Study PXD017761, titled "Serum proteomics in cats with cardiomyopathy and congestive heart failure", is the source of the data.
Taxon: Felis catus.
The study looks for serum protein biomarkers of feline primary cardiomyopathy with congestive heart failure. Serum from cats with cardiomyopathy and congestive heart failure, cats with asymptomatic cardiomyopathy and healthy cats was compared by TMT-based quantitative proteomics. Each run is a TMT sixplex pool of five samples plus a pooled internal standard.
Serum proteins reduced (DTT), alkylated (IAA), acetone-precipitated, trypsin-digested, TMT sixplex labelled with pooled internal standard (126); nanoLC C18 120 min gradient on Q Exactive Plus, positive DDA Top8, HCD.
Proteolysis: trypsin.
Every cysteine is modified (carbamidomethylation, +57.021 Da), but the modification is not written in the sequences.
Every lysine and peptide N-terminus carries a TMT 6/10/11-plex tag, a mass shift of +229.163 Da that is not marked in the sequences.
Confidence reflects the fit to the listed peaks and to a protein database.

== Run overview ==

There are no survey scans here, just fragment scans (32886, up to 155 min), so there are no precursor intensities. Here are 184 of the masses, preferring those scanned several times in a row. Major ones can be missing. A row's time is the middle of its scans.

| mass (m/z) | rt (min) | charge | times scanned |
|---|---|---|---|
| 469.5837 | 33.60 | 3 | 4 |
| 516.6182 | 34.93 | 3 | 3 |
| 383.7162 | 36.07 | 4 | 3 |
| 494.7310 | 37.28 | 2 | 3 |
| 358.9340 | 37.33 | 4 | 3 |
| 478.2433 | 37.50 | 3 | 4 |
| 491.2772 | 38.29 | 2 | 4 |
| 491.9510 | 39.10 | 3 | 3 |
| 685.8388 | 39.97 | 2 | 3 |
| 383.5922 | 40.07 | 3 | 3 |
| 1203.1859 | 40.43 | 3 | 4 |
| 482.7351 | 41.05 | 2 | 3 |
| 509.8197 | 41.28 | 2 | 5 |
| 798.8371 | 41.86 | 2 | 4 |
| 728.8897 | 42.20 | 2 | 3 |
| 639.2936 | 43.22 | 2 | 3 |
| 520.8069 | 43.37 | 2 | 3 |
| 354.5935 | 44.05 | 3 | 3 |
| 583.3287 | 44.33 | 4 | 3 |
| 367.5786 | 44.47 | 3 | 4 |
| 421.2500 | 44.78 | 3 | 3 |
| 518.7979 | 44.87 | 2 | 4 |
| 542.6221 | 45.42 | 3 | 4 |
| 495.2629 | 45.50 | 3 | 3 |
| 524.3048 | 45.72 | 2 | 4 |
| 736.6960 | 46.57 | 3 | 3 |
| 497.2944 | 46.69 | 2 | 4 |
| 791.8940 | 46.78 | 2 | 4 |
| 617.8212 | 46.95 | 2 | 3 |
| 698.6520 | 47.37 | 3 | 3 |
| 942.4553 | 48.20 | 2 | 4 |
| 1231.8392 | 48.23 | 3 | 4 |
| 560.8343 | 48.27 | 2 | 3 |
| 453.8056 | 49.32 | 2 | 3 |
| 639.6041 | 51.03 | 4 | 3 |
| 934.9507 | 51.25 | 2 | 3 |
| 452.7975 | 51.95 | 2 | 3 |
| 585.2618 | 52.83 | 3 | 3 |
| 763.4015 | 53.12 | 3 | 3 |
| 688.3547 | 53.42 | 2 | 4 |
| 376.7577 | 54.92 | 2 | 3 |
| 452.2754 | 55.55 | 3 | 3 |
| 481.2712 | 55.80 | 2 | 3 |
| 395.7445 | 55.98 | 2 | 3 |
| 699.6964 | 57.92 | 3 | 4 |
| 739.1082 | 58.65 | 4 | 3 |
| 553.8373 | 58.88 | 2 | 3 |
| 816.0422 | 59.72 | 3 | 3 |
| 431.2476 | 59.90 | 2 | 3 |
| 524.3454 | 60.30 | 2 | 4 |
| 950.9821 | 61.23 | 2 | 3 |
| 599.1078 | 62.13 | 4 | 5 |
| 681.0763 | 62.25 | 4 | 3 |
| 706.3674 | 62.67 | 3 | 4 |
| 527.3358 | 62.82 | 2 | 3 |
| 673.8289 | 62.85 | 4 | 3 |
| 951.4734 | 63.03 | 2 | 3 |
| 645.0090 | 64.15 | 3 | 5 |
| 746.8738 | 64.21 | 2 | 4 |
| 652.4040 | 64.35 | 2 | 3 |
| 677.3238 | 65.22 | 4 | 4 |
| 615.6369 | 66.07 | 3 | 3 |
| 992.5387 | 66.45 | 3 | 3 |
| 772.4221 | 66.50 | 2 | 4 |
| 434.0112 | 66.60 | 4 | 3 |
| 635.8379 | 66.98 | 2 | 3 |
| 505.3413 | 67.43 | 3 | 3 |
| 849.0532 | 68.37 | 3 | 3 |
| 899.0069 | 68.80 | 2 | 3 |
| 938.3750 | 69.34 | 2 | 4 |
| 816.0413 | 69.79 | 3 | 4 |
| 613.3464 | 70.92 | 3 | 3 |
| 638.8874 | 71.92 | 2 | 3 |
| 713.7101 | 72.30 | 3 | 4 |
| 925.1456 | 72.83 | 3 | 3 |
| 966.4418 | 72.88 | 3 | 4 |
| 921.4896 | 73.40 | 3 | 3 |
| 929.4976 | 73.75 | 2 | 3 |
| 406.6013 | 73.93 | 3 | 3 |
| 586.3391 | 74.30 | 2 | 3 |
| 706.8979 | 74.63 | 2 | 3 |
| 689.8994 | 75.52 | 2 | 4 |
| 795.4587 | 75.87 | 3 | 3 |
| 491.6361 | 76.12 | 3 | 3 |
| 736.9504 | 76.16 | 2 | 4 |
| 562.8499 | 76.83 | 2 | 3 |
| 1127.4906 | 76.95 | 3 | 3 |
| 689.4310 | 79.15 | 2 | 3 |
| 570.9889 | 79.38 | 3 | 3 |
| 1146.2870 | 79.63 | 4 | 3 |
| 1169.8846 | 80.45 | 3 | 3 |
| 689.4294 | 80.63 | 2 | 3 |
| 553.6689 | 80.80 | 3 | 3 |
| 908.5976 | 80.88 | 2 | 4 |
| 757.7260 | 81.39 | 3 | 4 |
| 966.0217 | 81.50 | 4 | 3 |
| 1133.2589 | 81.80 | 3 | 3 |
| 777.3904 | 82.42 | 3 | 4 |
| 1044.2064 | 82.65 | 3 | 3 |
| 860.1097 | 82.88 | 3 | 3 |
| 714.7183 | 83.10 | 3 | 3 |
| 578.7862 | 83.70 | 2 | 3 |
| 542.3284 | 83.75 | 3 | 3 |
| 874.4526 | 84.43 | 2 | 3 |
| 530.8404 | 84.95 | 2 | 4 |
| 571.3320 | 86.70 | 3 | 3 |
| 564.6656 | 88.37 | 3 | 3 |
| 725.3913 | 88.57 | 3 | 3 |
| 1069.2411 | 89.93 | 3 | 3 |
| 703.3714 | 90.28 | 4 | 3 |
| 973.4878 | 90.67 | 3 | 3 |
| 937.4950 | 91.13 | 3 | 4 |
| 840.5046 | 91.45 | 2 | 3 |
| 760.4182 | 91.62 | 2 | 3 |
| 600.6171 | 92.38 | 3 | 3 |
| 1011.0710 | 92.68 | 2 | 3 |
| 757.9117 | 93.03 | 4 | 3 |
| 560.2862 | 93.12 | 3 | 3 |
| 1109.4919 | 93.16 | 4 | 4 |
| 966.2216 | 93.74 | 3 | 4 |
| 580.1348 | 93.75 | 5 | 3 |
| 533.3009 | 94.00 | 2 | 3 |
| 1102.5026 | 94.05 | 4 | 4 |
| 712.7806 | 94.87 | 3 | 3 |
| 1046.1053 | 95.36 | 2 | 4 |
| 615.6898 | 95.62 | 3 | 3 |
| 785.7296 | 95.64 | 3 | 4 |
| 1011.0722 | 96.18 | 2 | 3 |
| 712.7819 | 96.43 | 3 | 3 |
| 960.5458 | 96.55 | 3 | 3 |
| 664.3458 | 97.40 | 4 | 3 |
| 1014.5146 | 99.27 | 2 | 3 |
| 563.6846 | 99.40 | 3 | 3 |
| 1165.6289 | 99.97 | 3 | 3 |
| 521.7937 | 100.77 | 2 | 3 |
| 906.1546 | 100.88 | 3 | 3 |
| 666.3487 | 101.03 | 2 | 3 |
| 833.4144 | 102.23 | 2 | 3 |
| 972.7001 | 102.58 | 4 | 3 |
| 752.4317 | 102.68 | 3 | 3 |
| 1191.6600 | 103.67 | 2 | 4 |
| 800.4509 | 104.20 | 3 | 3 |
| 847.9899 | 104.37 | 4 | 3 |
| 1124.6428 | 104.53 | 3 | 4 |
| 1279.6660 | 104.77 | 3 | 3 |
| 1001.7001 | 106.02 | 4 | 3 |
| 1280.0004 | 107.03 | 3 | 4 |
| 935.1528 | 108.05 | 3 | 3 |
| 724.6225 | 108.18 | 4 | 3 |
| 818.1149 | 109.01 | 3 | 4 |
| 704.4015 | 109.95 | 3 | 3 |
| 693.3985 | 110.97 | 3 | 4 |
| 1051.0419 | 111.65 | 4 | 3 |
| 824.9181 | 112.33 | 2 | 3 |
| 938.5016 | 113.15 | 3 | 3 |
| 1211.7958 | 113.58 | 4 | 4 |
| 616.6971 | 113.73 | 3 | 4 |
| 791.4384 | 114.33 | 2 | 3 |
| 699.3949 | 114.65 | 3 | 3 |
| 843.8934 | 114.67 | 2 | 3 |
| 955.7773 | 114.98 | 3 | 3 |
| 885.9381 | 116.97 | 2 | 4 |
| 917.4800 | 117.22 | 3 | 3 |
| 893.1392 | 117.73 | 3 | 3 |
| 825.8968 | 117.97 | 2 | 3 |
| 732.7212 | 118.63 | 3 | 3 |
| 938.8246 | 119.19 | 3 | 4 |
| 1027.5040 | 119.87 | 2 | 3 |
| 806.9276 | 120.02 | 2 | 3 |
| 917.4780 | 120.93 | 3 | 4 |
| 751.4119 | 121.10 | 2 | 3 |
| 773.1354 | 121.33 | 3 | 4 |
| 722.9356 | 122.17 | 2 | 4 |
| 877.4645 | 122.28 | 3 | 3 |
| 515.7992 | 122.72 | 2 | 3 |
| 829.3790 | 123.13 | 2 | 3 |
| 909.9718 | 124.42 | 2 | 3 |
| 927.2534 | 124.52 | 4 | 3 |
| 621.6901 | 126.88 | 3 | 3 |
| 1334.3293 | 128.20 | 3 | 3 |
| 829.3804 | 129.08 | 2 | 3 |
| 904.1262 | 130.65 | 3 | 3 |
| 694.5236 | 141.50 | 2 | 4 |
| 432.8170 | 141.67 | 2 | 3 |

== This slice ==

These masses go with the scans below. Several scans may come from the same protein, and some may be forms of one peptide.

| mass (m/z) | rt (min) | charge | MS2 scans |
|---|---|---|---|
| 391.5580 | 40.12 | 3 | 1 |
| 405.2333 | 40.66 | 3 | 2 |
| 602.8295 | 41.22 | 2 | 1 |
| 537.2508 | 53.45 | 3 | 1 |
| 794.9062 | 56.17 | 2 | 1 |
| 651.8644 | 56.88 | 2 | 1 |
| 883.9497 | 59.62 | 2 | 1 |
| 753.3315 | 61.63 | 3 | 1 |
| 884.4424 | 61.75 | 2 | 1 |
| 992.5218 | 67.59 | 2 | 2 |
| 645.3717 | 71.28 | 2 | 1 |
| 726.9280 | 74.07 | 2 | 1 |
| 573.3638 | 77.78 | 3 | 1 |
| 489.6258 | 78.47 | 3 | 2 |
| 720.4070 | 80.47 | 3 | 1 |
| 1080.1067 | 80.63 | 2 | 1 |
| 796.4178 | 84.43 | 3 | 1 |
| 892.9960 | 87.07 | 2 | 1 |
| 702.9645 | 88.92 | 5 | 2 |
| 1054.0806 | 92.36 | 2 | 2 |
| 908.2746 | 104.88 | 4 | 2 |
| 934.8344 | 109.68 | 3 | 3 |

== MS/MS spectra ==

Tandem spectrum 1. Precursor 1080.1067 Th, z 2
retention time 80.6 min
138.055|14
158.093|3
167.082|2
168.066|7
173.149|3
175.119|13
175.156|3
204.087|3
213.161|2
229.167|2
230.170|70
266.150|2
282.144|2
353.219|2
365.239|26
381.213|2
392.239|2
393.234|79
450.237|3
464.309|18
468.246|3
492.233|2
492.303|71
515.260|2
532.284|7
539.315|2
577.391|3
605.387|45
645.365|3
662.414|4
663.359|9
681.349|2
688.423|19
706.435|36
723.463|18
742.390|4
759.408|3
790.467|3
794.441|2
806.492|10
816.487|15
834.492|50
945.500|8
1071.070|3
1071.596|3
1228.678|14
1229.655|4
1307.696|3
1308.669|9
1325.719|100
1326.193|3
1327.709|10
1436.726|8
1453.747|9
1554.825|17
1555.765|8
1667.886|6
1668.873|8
Candidate sequences:
#1 YVLTQPPSVSVNLGQTAR: 0.99
From: Ig lambda variable (A0A291NHA8)
Marked peaks: 158.093 y1-NH3 | 175.119 y1 | 213.161 int(VL) | 230.170 cleaved tag | 282.144 int(PPS) | 365.239 a1 | 381.213 int(PPSV) | 393.234 b1 | 464.309 a2 | 468.246 int(PPSVS) | 492.303 b2 | 515.260 y5-NH3 | 532.284 y5 | 577.391 a3 | 605.387 b3 | 645.365 y6 | 663.359 y13 2+ | 688.423 b4-H2O | 706.435 b4 | 742.390 y7-NH3 | 759.408 y7 | 806.492 a5 | 816.487 b5-H2O | 834.492 b5 | 1071.596 parent-NH3 2+ | 1307.696 y13-H2O | 1325.719 y13 | 1554.825 y15

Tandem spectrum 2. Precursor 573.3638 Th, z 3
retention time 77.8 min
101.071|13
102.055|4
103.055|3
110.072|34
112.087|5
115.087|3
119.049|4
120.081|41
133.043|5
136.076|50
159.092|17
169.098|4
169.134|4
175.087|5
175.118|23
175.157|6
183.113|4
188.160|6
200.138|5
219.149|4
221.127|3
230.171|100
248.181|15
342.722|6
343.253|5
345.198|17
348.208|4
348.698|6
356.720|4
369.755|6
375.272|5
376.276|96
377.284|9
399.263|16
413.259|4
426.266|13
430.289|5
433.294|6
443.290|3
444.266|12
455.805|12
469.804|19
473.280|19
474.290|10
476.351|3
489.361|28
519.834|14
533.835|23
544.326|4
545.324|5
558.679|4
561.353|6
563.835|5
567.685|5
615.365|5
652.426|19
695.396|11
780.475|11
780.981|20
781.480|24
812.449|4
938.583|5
Candidate sequences:
#1 GRPATILQYLK: 0.99
From: Coagulation factor IX (F9, Q6SA95)
Marked peaks: 101.071 imm(Q) | 112.087 imm(R-NH3) | 136.076 imm(Y) | 230.171 cleaved tag | 348.208 b5-NH3 2+ | 356.720 b5 2+ | 376.276 y1 | 399.263 int(ATIL) | 413.259 b6 2+ | 426.266 b2-NH3 | 443.290 b2 | 469.804 b7 2+ | 489.361 y2 | 533.835 b8 2+ | 567.685 parent-NH3 3+ | 615.365 b9 2+ | 652.426 y3 | 695.396 b5-NH3 | 780.475 y4 | 938.583 b7

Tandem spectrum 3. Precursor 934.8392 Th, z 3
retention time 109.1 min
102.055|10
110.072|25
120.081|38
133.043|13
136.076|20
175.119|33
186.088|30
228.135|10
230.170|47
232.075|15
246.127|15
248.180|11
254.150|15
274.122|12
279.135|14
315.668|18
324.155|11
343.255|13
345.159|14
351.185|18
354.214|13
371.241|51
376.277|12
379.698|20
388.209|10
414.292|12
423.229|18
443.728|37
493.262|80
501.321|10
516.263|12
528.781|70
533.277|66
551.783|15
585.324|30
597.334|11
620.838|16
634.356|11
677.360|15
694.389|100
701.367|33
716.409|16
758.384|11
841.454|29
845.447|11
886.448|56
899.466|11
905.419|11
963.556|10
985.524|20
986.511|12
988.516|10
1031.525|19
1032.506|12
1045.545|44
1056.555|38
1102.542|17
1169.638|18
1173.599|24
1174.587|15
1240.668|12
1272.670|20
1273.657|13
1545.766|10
Candidate sequences:
#1 SLPEAEWKEVAGDTHRCK via the M+2 peak: 0.45
From: Zinc finger homeobox 2 (ZFHX2, A0ABI7ZUG4), if the peptide is right
Marked peaks: 102.055 imm(E) | 110.072 imm(H) | 133.043 imm(C(cam)) | 230.170 cleaved tag | 376.277 y1 | 551.783 y7 2+ | 701.367 y10 2+ | 841.454 b11-NH3 2+ | 986.511 b14 2+ | 1045.545 y6 | 1102.542 y7 | 1173.599 y8 | 1272.670 y9

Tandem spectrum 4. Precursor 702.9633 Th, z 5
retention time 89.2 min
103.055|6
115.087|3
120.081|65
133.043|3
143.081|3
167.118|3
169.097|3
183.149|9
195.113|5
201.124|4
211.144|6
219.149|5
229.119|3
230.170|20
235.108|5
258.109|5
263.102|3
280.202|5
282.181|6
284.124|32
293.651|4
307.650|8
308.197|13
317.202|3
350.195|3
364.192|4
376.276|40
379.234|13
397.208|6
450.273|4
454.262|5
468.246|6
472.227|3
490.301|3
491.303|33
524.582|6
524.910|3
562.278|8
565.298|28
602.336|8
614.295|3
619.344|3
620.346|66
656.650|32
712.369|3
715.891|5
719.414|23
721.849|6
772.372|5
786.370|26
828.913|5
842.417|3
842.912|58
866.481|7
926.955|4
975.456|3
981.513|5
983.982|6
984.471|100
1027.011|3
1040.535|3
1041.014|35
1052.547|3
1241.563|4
Candidate sequences:
#1 SHCISEVERDELPADLPPLAADFVEDK: 0.75
Marked peaks: 115.087 int(AA-CO) | 120.081 imm(F) | 133.043 imm(C(cam)) | 143.081 int(AA) | 167.118 int(PP-CO) | 169.097 int(PA) | 183.149 int(LP-CO) | 195.113 int(PP) | 201.124 int(IS) | 211.144 int(LP) | 229.119 int(EV) | 230.170 cleaved tag | 235.108 int(DF-CO) | 258.109 int(AAD) | 263.102 int(DF) | 282.181 int(LPA) | 284.124 int(PAD) | 307.650 b3 2+ | 308.197 int(LPP) | 317.202 b1 | 364.192 b4 2+ | 376.276 y1 | 379.234 int(PPLA) | 397.208 int(LPAD) | 450.273 int(PPLAA) | 454.262 b2 | 468.246 int(PLAAD) | 472.227 b6 2+ | 491.303 y2 | 524.582 b11 3+ | 562.278 b12 3+ | 565.298 int(PPLAAD) | 602.336 y3-H2O | 614.295 b3 | 620.346 y3 | 656.650 b15 3+ | 715.891 y11 2+ | 719.414 y4 | 721.849 b10 2+ | 786.370 b11 2+ | 842.912 b12 2+ | 866.481 y5 | 926.955 b14 2+ | 981.513 y6 | 984.471 b15 2+ | 1041.014 b16 2+ | 1052.547 y7

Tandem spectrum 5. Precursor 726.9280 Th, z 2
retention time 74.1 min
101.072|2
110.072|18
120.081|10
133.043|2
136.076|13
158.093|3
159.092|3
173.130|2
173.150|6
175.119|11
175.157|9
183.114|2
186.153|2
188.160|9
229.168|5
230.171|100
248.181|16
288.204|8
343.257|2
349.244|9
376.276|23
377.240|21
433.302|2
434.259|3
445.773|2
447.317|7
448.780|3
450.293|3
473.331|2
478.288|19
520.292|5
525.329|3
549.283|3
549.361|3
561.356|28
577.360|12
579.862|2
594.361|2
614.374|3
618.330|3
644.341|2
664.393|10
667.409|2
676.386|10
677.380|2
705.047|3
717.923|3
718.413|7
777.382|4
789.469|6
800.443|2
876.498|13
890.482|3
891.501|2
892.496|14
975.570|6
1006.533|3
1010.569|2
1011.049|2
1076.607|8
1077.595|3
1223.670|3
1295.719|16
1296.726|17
Candidate sequences:
#1 FTVLDSQGK: 0.85
#2 FTVLSDQGK: 0.15
From: UDP-glucose glycoprotein glucosyltransferase 1 (UGGT1, A0ABI7YAP5)
Marked peaks (best match): 101.072 imm(Q) | 120.081 imm(F) | 230.171 cleaved tag | 349.244 a1 | 376.276 y1 | 377.240 b1 | 433.302 y2 | 450.293 a2 | 478.288 b2 | 549.361 a3 | 561.356 y3 | 577.360 b3 | 717.923 parent-H2O 2+ | 718.413 parent-NH3 2+ | 876.498 y6 | 892.496 b6 | 975.570 y7 | 1076.607 y8 | 1077.595 b8

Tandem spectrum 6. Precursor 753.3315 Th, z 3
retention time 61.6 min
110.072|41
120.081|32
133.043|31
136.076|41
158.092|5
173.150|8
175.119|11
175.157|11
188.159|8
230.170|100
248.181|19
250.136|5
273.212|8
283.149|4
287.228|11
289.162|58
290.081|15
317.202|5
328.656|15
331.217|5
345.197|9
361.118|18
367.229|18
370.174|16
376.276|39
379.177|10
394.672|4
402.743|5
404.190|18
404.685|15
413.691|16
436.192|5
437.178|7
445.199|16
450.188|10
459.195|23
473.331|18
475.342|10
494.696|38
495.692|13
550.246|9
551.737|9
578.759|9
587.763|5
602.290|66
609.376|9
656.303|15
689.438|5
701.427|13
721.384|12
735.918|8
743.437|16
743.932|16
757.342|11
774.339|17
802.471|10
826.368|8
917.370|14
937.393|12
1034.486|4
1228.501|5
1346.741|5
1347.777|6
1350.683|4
Candidate sequences:
#1 HCETCISGFYGDPTN(+0.98)GGR: 0.99
From: Attractin (ATRN, A0ABI7Y719)
Marked peaks: 110.072 imm(H) | 120.081 imm(F) | 133.043 imm(C(cam)) | 136.076 imm(Y) | 158.092 y1-NH3 | 175.119 y1 | 230.170 cleaved tag | 289.162 y3 | 290.081 int(CE) | 328.656 b3 2+ | 367.229 b1 | 370.174 b4-H2O 2+ | 379.177 b4 2+ | 404.190 y4 | 450.188 b5-H2O 2+ | 459.195 b5 2+ | 550.246 b7-H2O 2+ | 578.759 b8-H2O 2+ | 587.763 b8 2+ | 602.290 y6 | 656.303 b3 | 757.342 b4 | 774.339 y8 | 917.370 b5 | 937.393 y9

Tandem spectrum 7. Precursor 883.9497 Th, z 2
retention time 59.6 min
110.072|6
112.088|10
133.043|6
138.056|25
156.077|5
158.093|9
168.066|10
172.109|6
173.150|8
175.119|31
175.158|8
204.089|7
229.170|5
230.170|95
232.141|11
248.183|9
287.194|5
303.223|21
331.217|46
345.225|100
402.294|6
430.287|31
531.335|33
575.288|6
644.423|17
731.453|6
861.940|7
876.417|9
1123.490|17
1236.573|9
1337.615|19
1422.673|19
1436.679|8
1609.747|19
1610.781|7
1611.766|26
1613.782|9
Candidate sequences:
#1 TVTISCAGSSNDIGR: 0.99
From: Ig lambda variable (A0A291NHA0)
Marked peaks: 112.088 imm(R-NH3) | 133.043 imm(C(cam)) | 158.093 y1-NH3 | 175.119 y1 | 230.170 cleaved tag | 232.141 y2 | 303.223 a1 | 331.217 b1 | 345.225 y3 | 402.294 a2 | 430.287 b2 | 531.335 b3 | 644.423 b4 | 731.453 b5 | 876.417 y9 | 1123.490 y11 | 1236.573 y12 | 1337.615 y13 | 1422.673 b12 | 1436.679 y14

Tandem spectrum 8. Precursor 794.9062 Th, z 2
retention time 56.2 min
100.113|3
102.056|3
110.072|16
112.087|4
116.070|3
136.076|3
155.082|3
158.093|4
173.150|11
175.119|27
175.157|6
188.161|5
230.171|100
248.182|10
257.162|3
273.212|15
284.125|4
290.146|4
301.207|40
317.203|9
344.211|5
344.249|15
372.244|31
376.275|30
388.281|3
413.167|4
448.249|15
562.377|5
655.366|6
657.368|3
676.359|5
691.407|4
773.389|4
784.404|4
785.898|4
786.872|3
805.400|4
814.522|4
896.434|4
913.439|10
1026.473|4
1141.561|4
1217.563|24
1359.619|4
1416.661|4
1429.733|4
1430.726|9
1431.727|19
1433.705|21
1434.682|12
Candidate sequences:
#1 AAPGEEEVESSVR: 0.99
From: Polymeric immunoglobulin receptor (PIGR, A0ABI7W8F2)
Marked peaks: 102.056 imm(E) | 112.087 imm(R-NH3) | 158.093 y1-NH3 | 175.119 y1 | 230.171 cleaved tag | 257.162 y2-NH3 | 273.212 a1 | 284.125 int(PGE) | 301.207 b1 | 344.249 a2 | 372.244 b2 | 413.167 int(PGEE) | 448.249 y4 | 655.366 b5 | 676.359 y6 | 784.404 b6 | 785.898 parent-H2O 2+ | 805.400 y7 | 913.439 b7 | 1141.561 b9 | 1217.563 y11

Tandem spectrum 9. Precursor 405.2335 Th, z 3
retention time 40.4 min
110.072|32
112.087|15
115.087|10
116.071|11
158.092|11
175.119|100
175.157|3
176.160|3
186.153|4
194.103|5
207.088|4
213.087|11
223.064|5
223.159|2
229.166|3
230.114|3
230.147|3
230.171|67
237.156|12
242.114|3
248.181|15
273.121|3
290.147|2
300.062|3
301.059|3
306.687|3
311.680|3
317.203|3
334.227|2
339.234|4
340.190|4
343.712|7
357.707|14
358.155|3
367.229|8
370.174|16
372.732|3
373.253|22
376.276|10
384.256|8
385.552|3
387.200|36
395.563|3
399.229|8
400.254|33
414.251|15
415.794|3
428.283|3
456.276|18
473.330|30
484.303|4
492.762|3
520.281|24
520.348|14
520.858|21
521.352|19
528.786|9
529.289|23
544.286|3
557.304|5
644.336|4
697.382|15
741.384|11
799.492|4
Candidate sequences:
#1 SRPSGIPDR: 0.99
From: Ig lambda variable (A0A291NHA0)
Marked peaks: 112.087 imm(R-NH3) | 158.092 y1-NH3 | 175.119 y1 | 194.103 y3 2+ | 213.087 int(PD) | 230.171 cleaved tag | 237.156 b2 2+ | 242.114 int(PSG) | 273.121 y2-NH3 | 290.147 y2 | 317.203 b1 | 357.707 b5 2+ | 370.174 y3-NH3 | 387.200 y3 | 399.229 parent-H2O 3+ | 414.251 b6 2+ | 456.276 b2-NH3 | 557.304 y5 | 644.336 y6 | 697.382 b5-NH3 | 741.384 y7

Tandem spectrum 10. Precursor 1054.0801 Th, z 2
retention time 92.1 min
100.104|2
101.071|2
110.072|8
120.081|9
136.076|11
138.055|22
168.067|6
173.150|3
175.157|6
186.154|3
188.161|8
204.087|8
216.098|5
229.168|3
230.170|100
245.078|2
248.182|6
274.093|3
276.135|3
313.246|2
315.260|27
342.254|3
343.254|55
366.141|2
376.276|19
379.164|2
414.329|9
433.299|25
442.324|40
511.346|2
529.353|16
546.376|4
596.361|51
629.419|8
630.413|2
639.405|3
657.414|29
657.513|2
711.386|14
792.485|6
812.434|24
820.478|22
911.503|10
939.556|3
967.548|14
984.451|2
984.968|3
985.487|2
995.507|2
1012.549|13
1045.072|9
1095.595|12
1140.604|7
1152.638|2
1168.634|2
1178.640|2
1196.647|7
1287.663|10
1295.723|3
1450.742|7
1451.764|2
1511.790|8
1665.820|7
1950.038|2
Candidate sequences:
#1 LVSQYFQTVTDYGK: 0.99
From: Apolipoprotein A-II (APOA2, A0ABI7XX38)
Marked peaks: 101.071 imm(Q) | 120.081 imm(F) | 136.076 imm(Y) | 216.098 int(SQ) | 230.170 cleaved tag | 276.135 int(FQ) | 315.260 a1 | 343.254 b1 | 376.276 y1 | 379.164 int(SQY) | 414.329 a2 | 433.299 y2 | 442.324 b2 | 511.346 b3-H2O | 529.353 b3 | 596.361 y3 | 629.419 a4 | 639.405 b4-H2O | 657.414 b4 | 711.386 y4 | 792.485 a5 | 812.434 y5 | 820.478 b5 | 911.503 y6 | 939.556 a6 | 967.548 b6 | 1012.549 y7 | 1045.072 parent-H2O 2+ | 1095.595 b7 | 1140.604 y8 | 1178.640 b8-H2O | 1196.647 b8 | 1287.663 y9 | 1295.723 b9 | 1450.742 y10 | 1511.790 b11 | 1665.820 y12

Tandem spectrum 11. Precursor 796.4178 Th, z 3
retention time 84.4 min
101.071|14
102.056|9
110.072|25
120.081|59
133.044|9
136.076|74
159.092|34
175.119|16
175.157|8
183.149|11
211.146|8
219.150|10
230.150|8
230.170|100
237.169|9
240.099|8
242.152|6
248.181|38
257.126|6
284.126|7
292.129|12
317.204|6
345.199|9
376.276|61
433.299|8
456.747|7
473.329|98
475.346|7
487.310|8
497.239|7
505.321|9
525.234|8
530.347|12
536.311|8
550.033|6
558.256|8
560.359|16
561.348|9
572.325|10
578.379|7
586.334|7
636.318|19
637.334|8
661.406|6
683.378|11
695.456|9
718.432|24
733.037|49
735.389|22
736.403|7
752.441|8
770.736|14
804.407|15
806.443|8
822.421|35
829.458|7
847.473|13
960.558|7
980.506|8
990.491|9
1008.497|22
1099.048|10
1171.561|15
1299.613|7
Candidate sequences:
#1 YNEVSWYQQLEGTSPK: 0.99
From: Ig lambda variable (A0A291NHA0)
Marked peaks: 101.071 imm(Q) | 102.056 imm(E) | 136.076 imm(Y) | 159.092 imm(W) | 230.170 cleaved tag | 237.169 y2 2+ | 242.152 int(QL) | 257.126 int(QQ) | 292.129 int(YQ) | 376.276 y1 | 473.329 y2 | 560.359 y3 | 636.318 b3 | 661.406 y4 | 718.432 y5 | 735.389 b4 | 804.407 b5-H2O | 822.421 b5 | 829.458 y6-H2O | 847.473 y6 | 960.558 y7 | 980.506 a6 | 990.491 b6-H2O | 1008.497 b6 | 1171.561 b7 | 1299.613 b8

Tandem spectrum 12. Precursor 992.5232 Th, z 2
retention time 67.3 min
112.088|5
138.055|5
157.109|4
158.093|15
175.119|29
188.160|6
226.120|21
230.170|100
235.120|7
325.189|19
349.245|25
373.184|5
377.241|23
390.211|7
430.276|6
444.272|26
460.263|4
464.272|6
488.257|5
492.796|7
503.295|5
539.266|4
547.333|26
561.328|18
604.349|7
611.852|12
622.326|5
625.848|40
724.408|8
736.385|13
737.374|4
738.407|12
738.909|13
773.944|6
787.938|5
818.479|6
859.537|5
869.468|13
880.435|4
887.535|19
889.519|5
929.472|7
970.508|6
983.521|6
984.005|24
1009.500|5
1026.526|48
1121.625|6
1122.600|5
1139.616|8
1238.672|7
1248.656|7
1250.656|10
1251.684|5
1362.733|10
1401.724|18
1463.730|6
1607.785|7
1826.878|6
Candidate sequences:
#1 FSGTNSGNTATLTISGAR: 0.99
From: Ig lambda variable (A0A291NHA8)
Marked peaks: 112.088 imm(R-NH3) | 157.109 y1-H2O | 158.093 y1-NH3 | 175.119 y1 | 230.170 cleaved tag | 349.245 a1 | 373.184 y4-NH3 | 377.241 b1 | 390.211 y4 | 464.272 b2 | 503.295 y5 | 604.349 y6 | 736.385 b5 | 818.479 y8 | 880.435 b7 | 889.519 y9 | 983.521 parent-H2O 2+ | 984.005 parent-NH3 2+ | 1248.656 y13 | 1607.785 y17

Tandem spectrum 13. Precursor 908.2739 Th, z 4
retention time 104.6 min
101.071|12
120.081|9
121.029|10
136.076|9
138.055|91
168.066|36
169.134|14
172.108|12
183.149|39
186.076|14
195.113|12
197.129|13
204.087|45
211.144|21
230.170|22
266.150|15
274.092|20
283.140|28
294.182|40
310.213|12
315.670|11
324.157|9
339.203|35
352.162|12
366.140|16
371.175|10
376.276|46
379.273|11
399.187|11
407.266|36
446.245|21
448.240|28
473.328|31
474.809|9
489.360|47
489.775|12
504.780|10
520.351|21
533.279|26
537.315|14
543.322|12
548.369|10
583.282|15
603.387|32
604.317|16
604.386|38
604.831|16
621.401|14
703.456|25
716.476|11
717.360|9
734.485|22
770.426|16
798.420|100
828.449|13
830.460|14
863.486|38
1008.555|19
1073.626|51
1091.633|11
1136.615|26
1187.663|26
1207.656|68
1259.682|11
Candidate sequences: unknown

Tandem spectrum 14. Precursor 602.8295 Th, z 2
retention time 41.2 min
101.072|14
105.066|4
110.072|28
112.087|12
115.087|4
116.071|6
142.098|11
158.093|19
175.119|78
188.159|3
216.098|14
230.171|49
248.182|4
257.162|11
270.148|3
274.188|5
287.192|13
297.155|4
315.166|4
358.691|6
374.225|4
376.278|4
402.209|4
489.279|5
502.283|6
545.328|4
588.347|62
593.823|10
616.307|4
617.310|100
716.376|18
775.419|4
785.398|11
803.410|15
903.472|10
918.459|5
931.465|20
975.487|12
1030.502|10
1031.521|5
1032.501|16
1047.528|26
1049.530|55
Candidate sequences:
#1 GSQDVSQVR: 0.99
From: Polymeric immunoglobulin receptor (PIGR, A0ABI7W8F2)
Marked peaks: 101.072 imm(Q) | 112.087 imm(R-NH3) | 158.093 y1-NH3 | 175.119 y1 | 216.098 int(SQ) | 230.171 cleaved tag | 257.162 y2-NH3 | 274.188 y2 | 287.192 b1 | 297.155 int(VSQ-H2O) | 315.166 int(VSQ) | 374.225 b2 | 489.279 y4 | 502.283 b3 | 588.347 y5 | 593.823 parent-H2O 2+ | 617.310 b4 | 716.376 b5 | 775.419 a6 | 785.398 b6-H2O | 803.410 b6 | 903.472 a7 | 918.459 y8 | 931.465 b7

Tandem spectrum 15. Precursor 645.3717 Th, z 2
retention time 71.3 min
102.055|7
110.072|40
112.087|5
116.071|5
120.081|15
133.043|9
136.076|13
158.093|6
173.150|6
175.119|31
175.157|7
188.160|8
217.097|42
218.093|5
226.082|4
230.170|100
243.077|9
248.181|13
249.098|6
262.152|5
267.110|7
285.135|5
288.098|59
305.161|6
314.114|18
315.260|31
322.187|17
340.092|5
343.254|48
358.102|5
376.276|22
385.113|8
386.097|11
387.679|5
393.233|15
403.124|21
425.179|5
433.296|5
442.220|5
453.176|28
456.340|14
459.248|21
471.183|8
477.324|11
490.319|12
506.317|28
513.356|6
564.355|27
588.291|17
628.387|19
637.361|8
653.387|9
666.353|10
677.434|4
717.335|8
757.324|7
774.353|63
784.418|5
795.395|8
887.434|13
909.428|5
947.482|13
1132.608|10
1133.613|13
Candidate sequences:
#1 IYMYGGK: 0.99
From: Attractin (ATRN, A0ABI7Y719)
Marked peaks: 136.076 imm(Y) | 230.170 cleaved tag | 315.260 a1 | 343.254 b1 | 376.276 y1 | 433.296 y2 | 490.319 y3 | 506.317 b2 | 637.361 b3 | 653.387 y4 | 784.418 y5 | 947.482 y6

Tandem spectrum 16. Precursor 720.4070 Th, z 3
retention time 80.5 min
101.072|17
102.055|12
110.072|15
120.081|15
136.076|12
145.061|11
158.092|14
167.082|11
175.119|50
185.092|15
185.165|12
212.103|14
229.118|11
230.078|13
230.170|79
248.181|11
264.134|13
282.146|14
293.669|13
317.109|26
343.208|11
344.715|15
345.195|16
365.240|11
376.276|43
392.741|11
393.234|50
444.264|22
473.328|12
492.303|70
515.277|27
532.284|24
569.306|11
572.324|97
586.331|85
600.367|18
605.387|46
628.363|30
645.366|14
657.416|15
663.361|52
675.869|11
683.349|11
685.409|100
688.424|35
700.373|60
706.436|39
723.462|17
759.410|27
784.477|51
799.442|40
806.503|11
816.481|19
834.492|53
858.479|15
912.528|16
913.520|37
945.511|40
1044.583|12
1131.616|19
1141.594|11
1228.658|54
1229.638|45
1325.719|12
Same neutral mass as scan 1, at another charge and at about the same time. Recurring here: scan 1's b4, b5, y1, y5, y6, y7, y13 and y13 2+.
Candidate sequences:
#1 YVLTQPPSVSVNLGQTAR: 0.99
From: Ig lambda variable (A0A291NHA8)
Marked peaks: 101.072 imm(Q) | 136.076 imm(Y) | 158.092 y1-NH3 | 175.119 y1 | 230.170 cleaved tag | 264.134 int(PPS-H2O) | 282.146 int(PPS) | 365.240 a1 | 393.234 b1 | 492.303 b2 | 532.284 y5 | 605.387 b3 | 645.366 y6 | 663.361 y13 2+ | 688.424 b4-H2O | 706.436 b4 | 759.410 y7 | 806.503 a5 | 816.481 b5-H2O | 834.492 b5 | 858.479 y8 | 945.511 y9 | 1044.583 y10 | 1131.616 y11 | 1228.658 y12 | 1325.719 y13

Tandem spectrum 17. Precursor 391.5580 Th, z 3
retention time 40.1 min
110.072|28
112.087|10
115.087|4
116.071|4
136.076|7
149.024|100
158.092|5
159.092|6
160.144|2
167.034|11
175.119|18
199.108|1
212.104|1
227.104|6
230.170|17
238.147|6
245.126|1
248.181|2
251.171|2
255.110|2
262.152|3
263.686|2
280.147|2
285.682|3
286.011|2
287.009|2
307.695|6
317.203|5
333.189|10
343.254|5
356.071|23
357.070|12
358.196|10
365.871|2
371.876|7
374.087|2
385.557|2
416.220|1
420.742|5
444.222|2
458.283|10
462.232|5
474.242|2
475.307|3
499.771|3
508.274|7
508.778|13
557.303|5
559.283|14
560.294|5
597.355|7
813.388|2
Candidate sequences:
#1 IDRPEASR: 0.99
From: von Willebrand factor (VWF, A0ABI7ZWC1)
Marked peaks: 112.087 imm(R-NH3) | 158.092 y1-NH3 | 175.119 y1 | 230.170 cleaved tag | 245.126 y2-NH3 | 262.152 y2 | 280.147 y5 2+ | 307.695 b3 2+ | 333.189 y3 | 343.254 b1 | 358.196 y6 2+ | 385.557 parent-H2O 3+ | 420.742 b5 2+ | 444.222 y4-H2O | 458.283 b2 | 462.232 y4 | 559.283 y5 | 597.355 b3-NH3 | 813.388 y7-NH3

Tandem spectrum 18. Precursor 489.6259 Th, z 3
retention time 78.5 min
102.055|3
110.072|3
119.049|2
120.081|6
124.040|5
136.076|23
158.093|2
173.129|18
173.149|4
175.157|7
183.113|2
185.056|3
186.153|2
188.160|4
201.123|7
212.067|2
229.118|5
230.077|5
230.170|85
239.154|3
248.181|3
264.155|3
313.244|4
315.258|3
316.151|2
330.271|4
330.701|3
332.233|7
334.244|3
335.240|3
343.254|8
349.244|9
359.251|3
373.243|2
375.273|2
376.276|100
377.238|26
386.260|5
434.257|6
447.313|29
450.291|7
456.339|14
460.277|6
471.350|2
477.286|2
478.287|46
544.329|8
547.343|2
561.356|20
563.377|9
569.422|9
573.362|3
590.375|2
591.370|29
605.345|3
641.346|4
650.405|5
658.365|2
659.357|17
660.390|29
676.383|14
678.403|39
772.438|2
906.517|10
Candidate sequences:
#1 FTISIDNAK: 0.99
From: IgH variable region (A0A291NGY3)
Marked peaks: 120.081 imm(F) | 173.129 int(IS-CO) | 183.113 int(IS-H2O) | 201.123 int(IS) | 229.118 int(ID) | 230.077 int(DN) | 230.170 cleaved tag | 316.151 int(SID) | 349.244 a1 | 359.251 y1-NH3 | 376.276 y1 | 377.238 b1 | 447.313 y2 | 450.291 a2 | 460.277 b2-H2O | 478.287 b2 | 544.329 y3-NH3 | 561.356 y3 | 563.377 a3 | 573.362 b3-H2O | 591.370 b3 | 650.405 a4 | 659.357 y4-NH3 | 660.390 b4-H2O | 676.383 y4 | 678.403 b4 | 772.438 y5-NH3 | 906.517 b6

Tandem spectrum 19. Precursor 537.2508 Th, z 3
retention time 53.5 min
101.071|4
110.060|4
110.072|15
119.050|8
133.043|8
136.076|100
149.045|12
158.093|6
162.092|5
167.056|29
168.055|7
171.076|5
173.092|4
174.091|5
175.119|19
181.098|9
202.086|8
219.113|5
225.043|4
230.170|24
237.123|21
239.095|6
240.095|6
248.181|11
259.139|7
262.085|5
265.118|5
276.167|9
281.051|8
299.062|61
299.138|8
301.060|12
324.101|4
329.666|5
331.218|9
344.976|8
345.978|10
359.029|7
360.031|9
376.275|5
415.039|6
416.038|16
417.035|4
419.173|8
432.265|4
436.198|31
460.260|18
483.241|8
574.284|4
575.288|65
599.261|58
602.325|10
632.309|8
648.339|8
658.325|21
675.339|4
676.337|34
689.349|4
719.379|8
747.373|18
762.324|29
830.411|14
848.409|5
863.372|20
Candidate sequences:
#1 TEDTATYYCTR: 0.99
From: IgH variable region (A0A291NGY3)
Marked peaks: 133.043 imm(C(cam)) | 136.076 imm(Y) | 158.093 y1-NH3 | 173.092 int(TA) | 175.119 y1 | 230.170 cleaved tag | 237.123 int(TY-CO) | 259.139 y2-NH3 | 262.085 int(CT) | 265.118 int(TY) | 276.167 y2 | 324.101 int(YC) | 331.218 b1 | 419.173 y3-NH3 | 432.265 a2 | 436.198 y3 | 460.260 b2 | 575.288 b3 | 599.261 y4 | 648.339 a4 | 658.325 b4-H2O | 676.337 b4 | 719.379 a5 | 747.373 b5 | 762.324 y5 | 830.411 b6-H2O | 863.372 y6

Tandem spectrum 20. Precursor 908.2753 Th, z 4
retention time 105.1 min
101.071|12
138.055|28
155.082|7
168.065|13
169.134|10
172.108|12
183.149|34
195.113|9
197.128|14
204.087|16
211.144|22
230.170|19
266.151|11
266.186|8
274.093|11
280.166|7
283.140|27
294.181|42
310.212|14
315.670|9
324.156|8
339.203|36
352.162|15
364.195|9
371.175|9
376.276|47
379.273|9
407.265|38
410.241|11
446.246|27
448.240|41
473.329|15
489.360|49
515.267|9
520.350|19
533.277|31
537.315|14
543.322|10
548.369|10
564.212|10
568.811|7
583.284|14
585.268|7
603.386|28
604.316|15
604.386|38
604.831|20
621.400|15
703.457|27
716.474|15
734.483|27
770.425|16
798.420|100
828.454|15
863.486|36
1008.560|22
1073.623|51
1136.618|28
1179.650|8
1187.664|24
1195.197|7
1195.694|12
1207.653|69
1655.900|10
Candidate sequences: no reliable match

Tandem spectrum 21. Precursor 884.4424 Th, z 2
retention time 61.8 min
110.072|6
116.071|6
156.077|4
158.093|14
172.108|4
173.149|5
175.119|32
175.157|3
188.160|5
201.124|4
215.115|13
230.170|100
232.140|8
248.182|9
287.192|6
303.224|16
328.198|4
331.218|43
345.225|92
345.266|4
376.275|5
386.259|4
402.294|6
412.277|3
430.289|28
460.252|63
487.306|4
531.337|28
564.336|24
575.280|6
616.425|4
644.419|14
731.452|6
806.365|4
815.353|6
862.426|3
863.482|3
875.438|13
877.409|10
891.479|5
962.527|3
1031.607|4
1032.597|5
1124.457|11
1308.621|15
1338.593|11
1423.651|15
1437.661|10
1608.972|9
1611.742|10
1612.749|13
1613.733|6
Compared with scan 7, the neutral mass is about 0.99 Da heavier. Shared peaks include scan 7's b1, b2, b3, b4, b5, y1, y2 and y3. Shifted by that mass: scan 7's b12 to 1423.651, y9 to 877.409, y11 to 1124.457, y13 to 1338.593, y14 to 1437.661.
Candidate sequences:
#1 TVTISCAGSSN(+0.98)DIGR: 0.99
From: Ig lambda variable (A0A291NHA0)
Marked peaks: 158.093 y1-NH3 | 175.119 y1 | 201.124 int(VT) | 215.115 y2-NH3 | 230.170 cleaved tag | 232.140 y2 | 303.224 a1 | 328.198 y3-NH3 | 331.218 b1 | 345.225 y3 | 402.294 a2 | 412.277 b2-H2O | 430.289 b2 | 460.252 y4 | 531.337 b3 | 575.280 y5 | 616.425 a4 | 644.419 b4 | 731.452 b5 | 806.365 y8 | 863.482 a6 | 875.438 parent-H2O 2+ | 877.409 y9 | 891.479 b6 | 962.527 b7 | 1124.457 y11 | 1308.621 b11 | 1338.593 y13 | 1423.651 b12 | 1437.661 y14

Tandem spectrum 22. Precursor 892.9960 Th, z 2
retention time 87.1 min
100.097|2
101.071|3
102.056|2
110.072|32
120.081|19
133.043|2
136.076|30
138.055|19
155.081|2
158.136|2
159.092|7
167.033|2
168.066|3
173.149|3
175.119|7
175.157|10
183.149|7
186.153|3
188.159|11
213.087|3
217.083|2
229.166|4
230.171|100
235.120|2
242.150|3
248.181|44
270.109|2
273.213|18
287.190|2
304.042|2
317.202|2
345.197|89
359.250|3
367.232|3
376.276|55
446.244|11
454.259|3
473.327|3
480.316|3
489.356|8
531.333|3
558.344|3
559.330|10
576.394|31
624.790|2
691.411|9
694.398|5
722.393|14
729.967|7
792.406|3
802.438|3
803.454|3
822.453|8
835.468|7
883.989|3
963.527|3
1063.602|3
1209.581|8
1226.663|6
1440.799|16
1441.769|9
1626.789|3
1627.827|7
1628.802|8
Candidate sequences:
#1 N(+0.98)TLYLQMDSLK: 0.99
From: IgH variable region (A0A291NGY3)
Marked peaks: 101.071 imm(Q) | 136.076 imm(Y) | 230.171 cleaved tag | 242.150 int(LQ) | 317.202 a1 | 345.197 b1 | 359.250 y1-NH3 | 376.276 y1 | 446.244 b2 | 489.356 y2 | 531.333 a3 | 559.330 b3 | 576.394 y3 | 691.411 y4 | 694.398 a4 | 722.393 b4 | 822.453 y5 | 835.468 b5 | 883.989 parent-H2O 2+ | 963.527 b6 | 1063.602 y7 | 1209.581 b8 | 1226.663 y8 | 1440.799 y10

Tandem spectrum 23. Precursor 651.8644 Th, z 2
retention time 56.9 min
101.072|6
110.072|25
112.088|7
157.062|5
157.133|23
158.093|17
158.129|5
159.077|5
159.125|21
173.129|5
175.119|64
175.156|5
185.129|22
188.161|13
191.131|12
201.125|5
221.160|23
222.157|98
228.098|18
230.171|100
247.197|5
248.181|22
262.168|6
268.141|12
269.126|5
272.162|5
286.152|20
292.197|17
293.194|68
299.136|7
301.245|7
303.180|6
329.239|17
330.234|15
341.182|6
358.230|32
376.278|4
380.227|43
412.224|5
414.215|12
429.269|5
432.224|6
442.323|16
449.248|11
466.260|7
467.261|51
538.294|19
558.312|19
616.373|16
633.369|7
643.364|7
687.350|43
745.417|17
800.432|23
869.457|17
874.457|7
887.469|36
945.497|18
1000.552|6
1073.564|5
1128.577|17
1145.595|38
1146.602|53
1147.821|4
Candidate sequences:
#1 QAEELSLQR: 0.99
From: Apolipoprotein A-II (APOA2, A0ABI7XX38)
Marked peaks: 101.072 imm(Q) | 112.088 imm(R-NH3) | 158.093 y1-NH3 | 175.119 y1 | 230.171 cleaved tag | 286.152 y2-NH3 | 303.180 y2 | 330.234 a1 | 358.230 b1 | 429.269 b2 | 558.312 b3 | 616.373 y5 | 643.364 parent-NH3 2+ | 687.350 b4 | 745.417 y6 | 800.432 b5 | 869.457 b6-H2O | 874.457 y7 | 887.469 b6 | 945.497 y8 | 1000.552 b7

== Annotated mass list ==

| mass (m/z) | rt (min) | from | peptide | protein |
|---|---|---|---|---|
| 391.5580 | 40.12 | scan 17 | IDRPEASR | VWF |
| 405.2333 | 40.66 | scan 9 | SRPSGIPDR | Ig lambda variable (A0A291NHA0) |
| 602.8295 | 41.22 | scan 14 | GSQDVSQVR | PIGR |
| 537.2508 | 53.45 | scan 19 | TEDTATYYCTR | IgH variable region (A0A291NGY3) |
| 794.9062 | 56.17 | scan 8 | AAPGEEEVESSVR | PIGR |
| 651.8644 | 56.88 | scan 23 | QAEELSLQR | APOA2 |
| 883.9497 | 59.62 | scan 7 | TVTISCAGSSNDIGR | Ig lambda variable (A0A291NHA0) |
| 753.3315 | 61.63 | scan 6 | HCETCISGFYGDPTN(+0.98)GGR | ATRN |
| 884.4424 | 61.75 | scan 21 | TVTISCAGSSN(+0.98)DIGR | Ig lambda variable (A0A291NHA0) |
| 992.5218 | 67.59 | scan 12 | FSGTNSGNTATLTISGAR | Ig lambda variable (A0A291NHA8) |
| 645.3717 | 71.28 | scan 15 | IYMYGGK | ATRN |
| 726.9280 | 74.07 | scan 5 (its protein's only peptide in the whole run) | FTVLDSQGK | UGGT1 (rests on one peptide) |
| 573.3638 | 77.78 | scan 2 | GRPATILQYLK | F9 |
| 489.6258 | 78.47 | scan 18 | FTISIDNAK | IgH variable region (A0A291NGY3) |
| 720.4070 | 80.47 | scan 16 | YVLTQPPSVSVNLGQTAR | Ig lambda variable (A0A291NHA8) |
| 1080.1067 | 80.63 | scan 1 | YVLTQPPSVSVNLGQTAR | Ig lambda variable (A0A291NHA8) |
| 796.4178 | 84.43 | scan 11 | YNEVSWYQQLEGTSPK | Ig lambda variable (A0A291NHA0) |
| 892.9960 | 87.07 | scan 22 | N(+0.98)TLYLQMDSLK | IgH variable region (A0A291NGY3) |
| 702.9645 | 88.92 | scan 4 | SHCISEVERDELPADLPPLAADFVEDK (uncertain) | - |
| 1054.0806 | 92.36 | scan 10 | LVSQYFQTVTDYGK | APOA2 |
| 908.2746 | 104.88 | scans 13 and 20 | unknown | - |
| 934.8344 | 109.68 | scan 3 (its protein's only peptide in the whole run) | SLPEAEWKEVAGDTHRCK via the M+2 peak (only a guess) | ZFHX2, if the peptide is right (rests on one peptide) |

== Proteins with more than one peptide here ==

- Scans 1, 12 and 16: 2 peptides of Ig lambda variable (A0A291NHA8). These scans cover residues 21-38 and 80-97 of its 186 residues.
- Scans 6 and 15: 2 peptides of Attractin (ATRN, A0ABI7Y719). These scans cover residues 393-399 and 1077-1094 of its 1418 residues.
- Scans 7, 9, 11 and 21: 3 peptides of Ig lambda variable (A0A291NHA0). These scans cover residues 36-66 and 74-82 of its 191 residues.
- Scans 8 and 14: 2 peptides of Polymeric immunoglobulin receptor (PIGR, A0ABI7W8F2). These scans cover residues 567-588 of its 760 residues.
- Scans 10 and 23: 2 peptides of Apolipoprotein A-II (APOA2, A0ABI7XX38). These scans cover residues 24-46 of its 82 residues.
- Scans 18, 19 and 22: 3 peptides of IgH variable region (A0A291NGY3). These scans cover residues 87-117 of its 167 residues.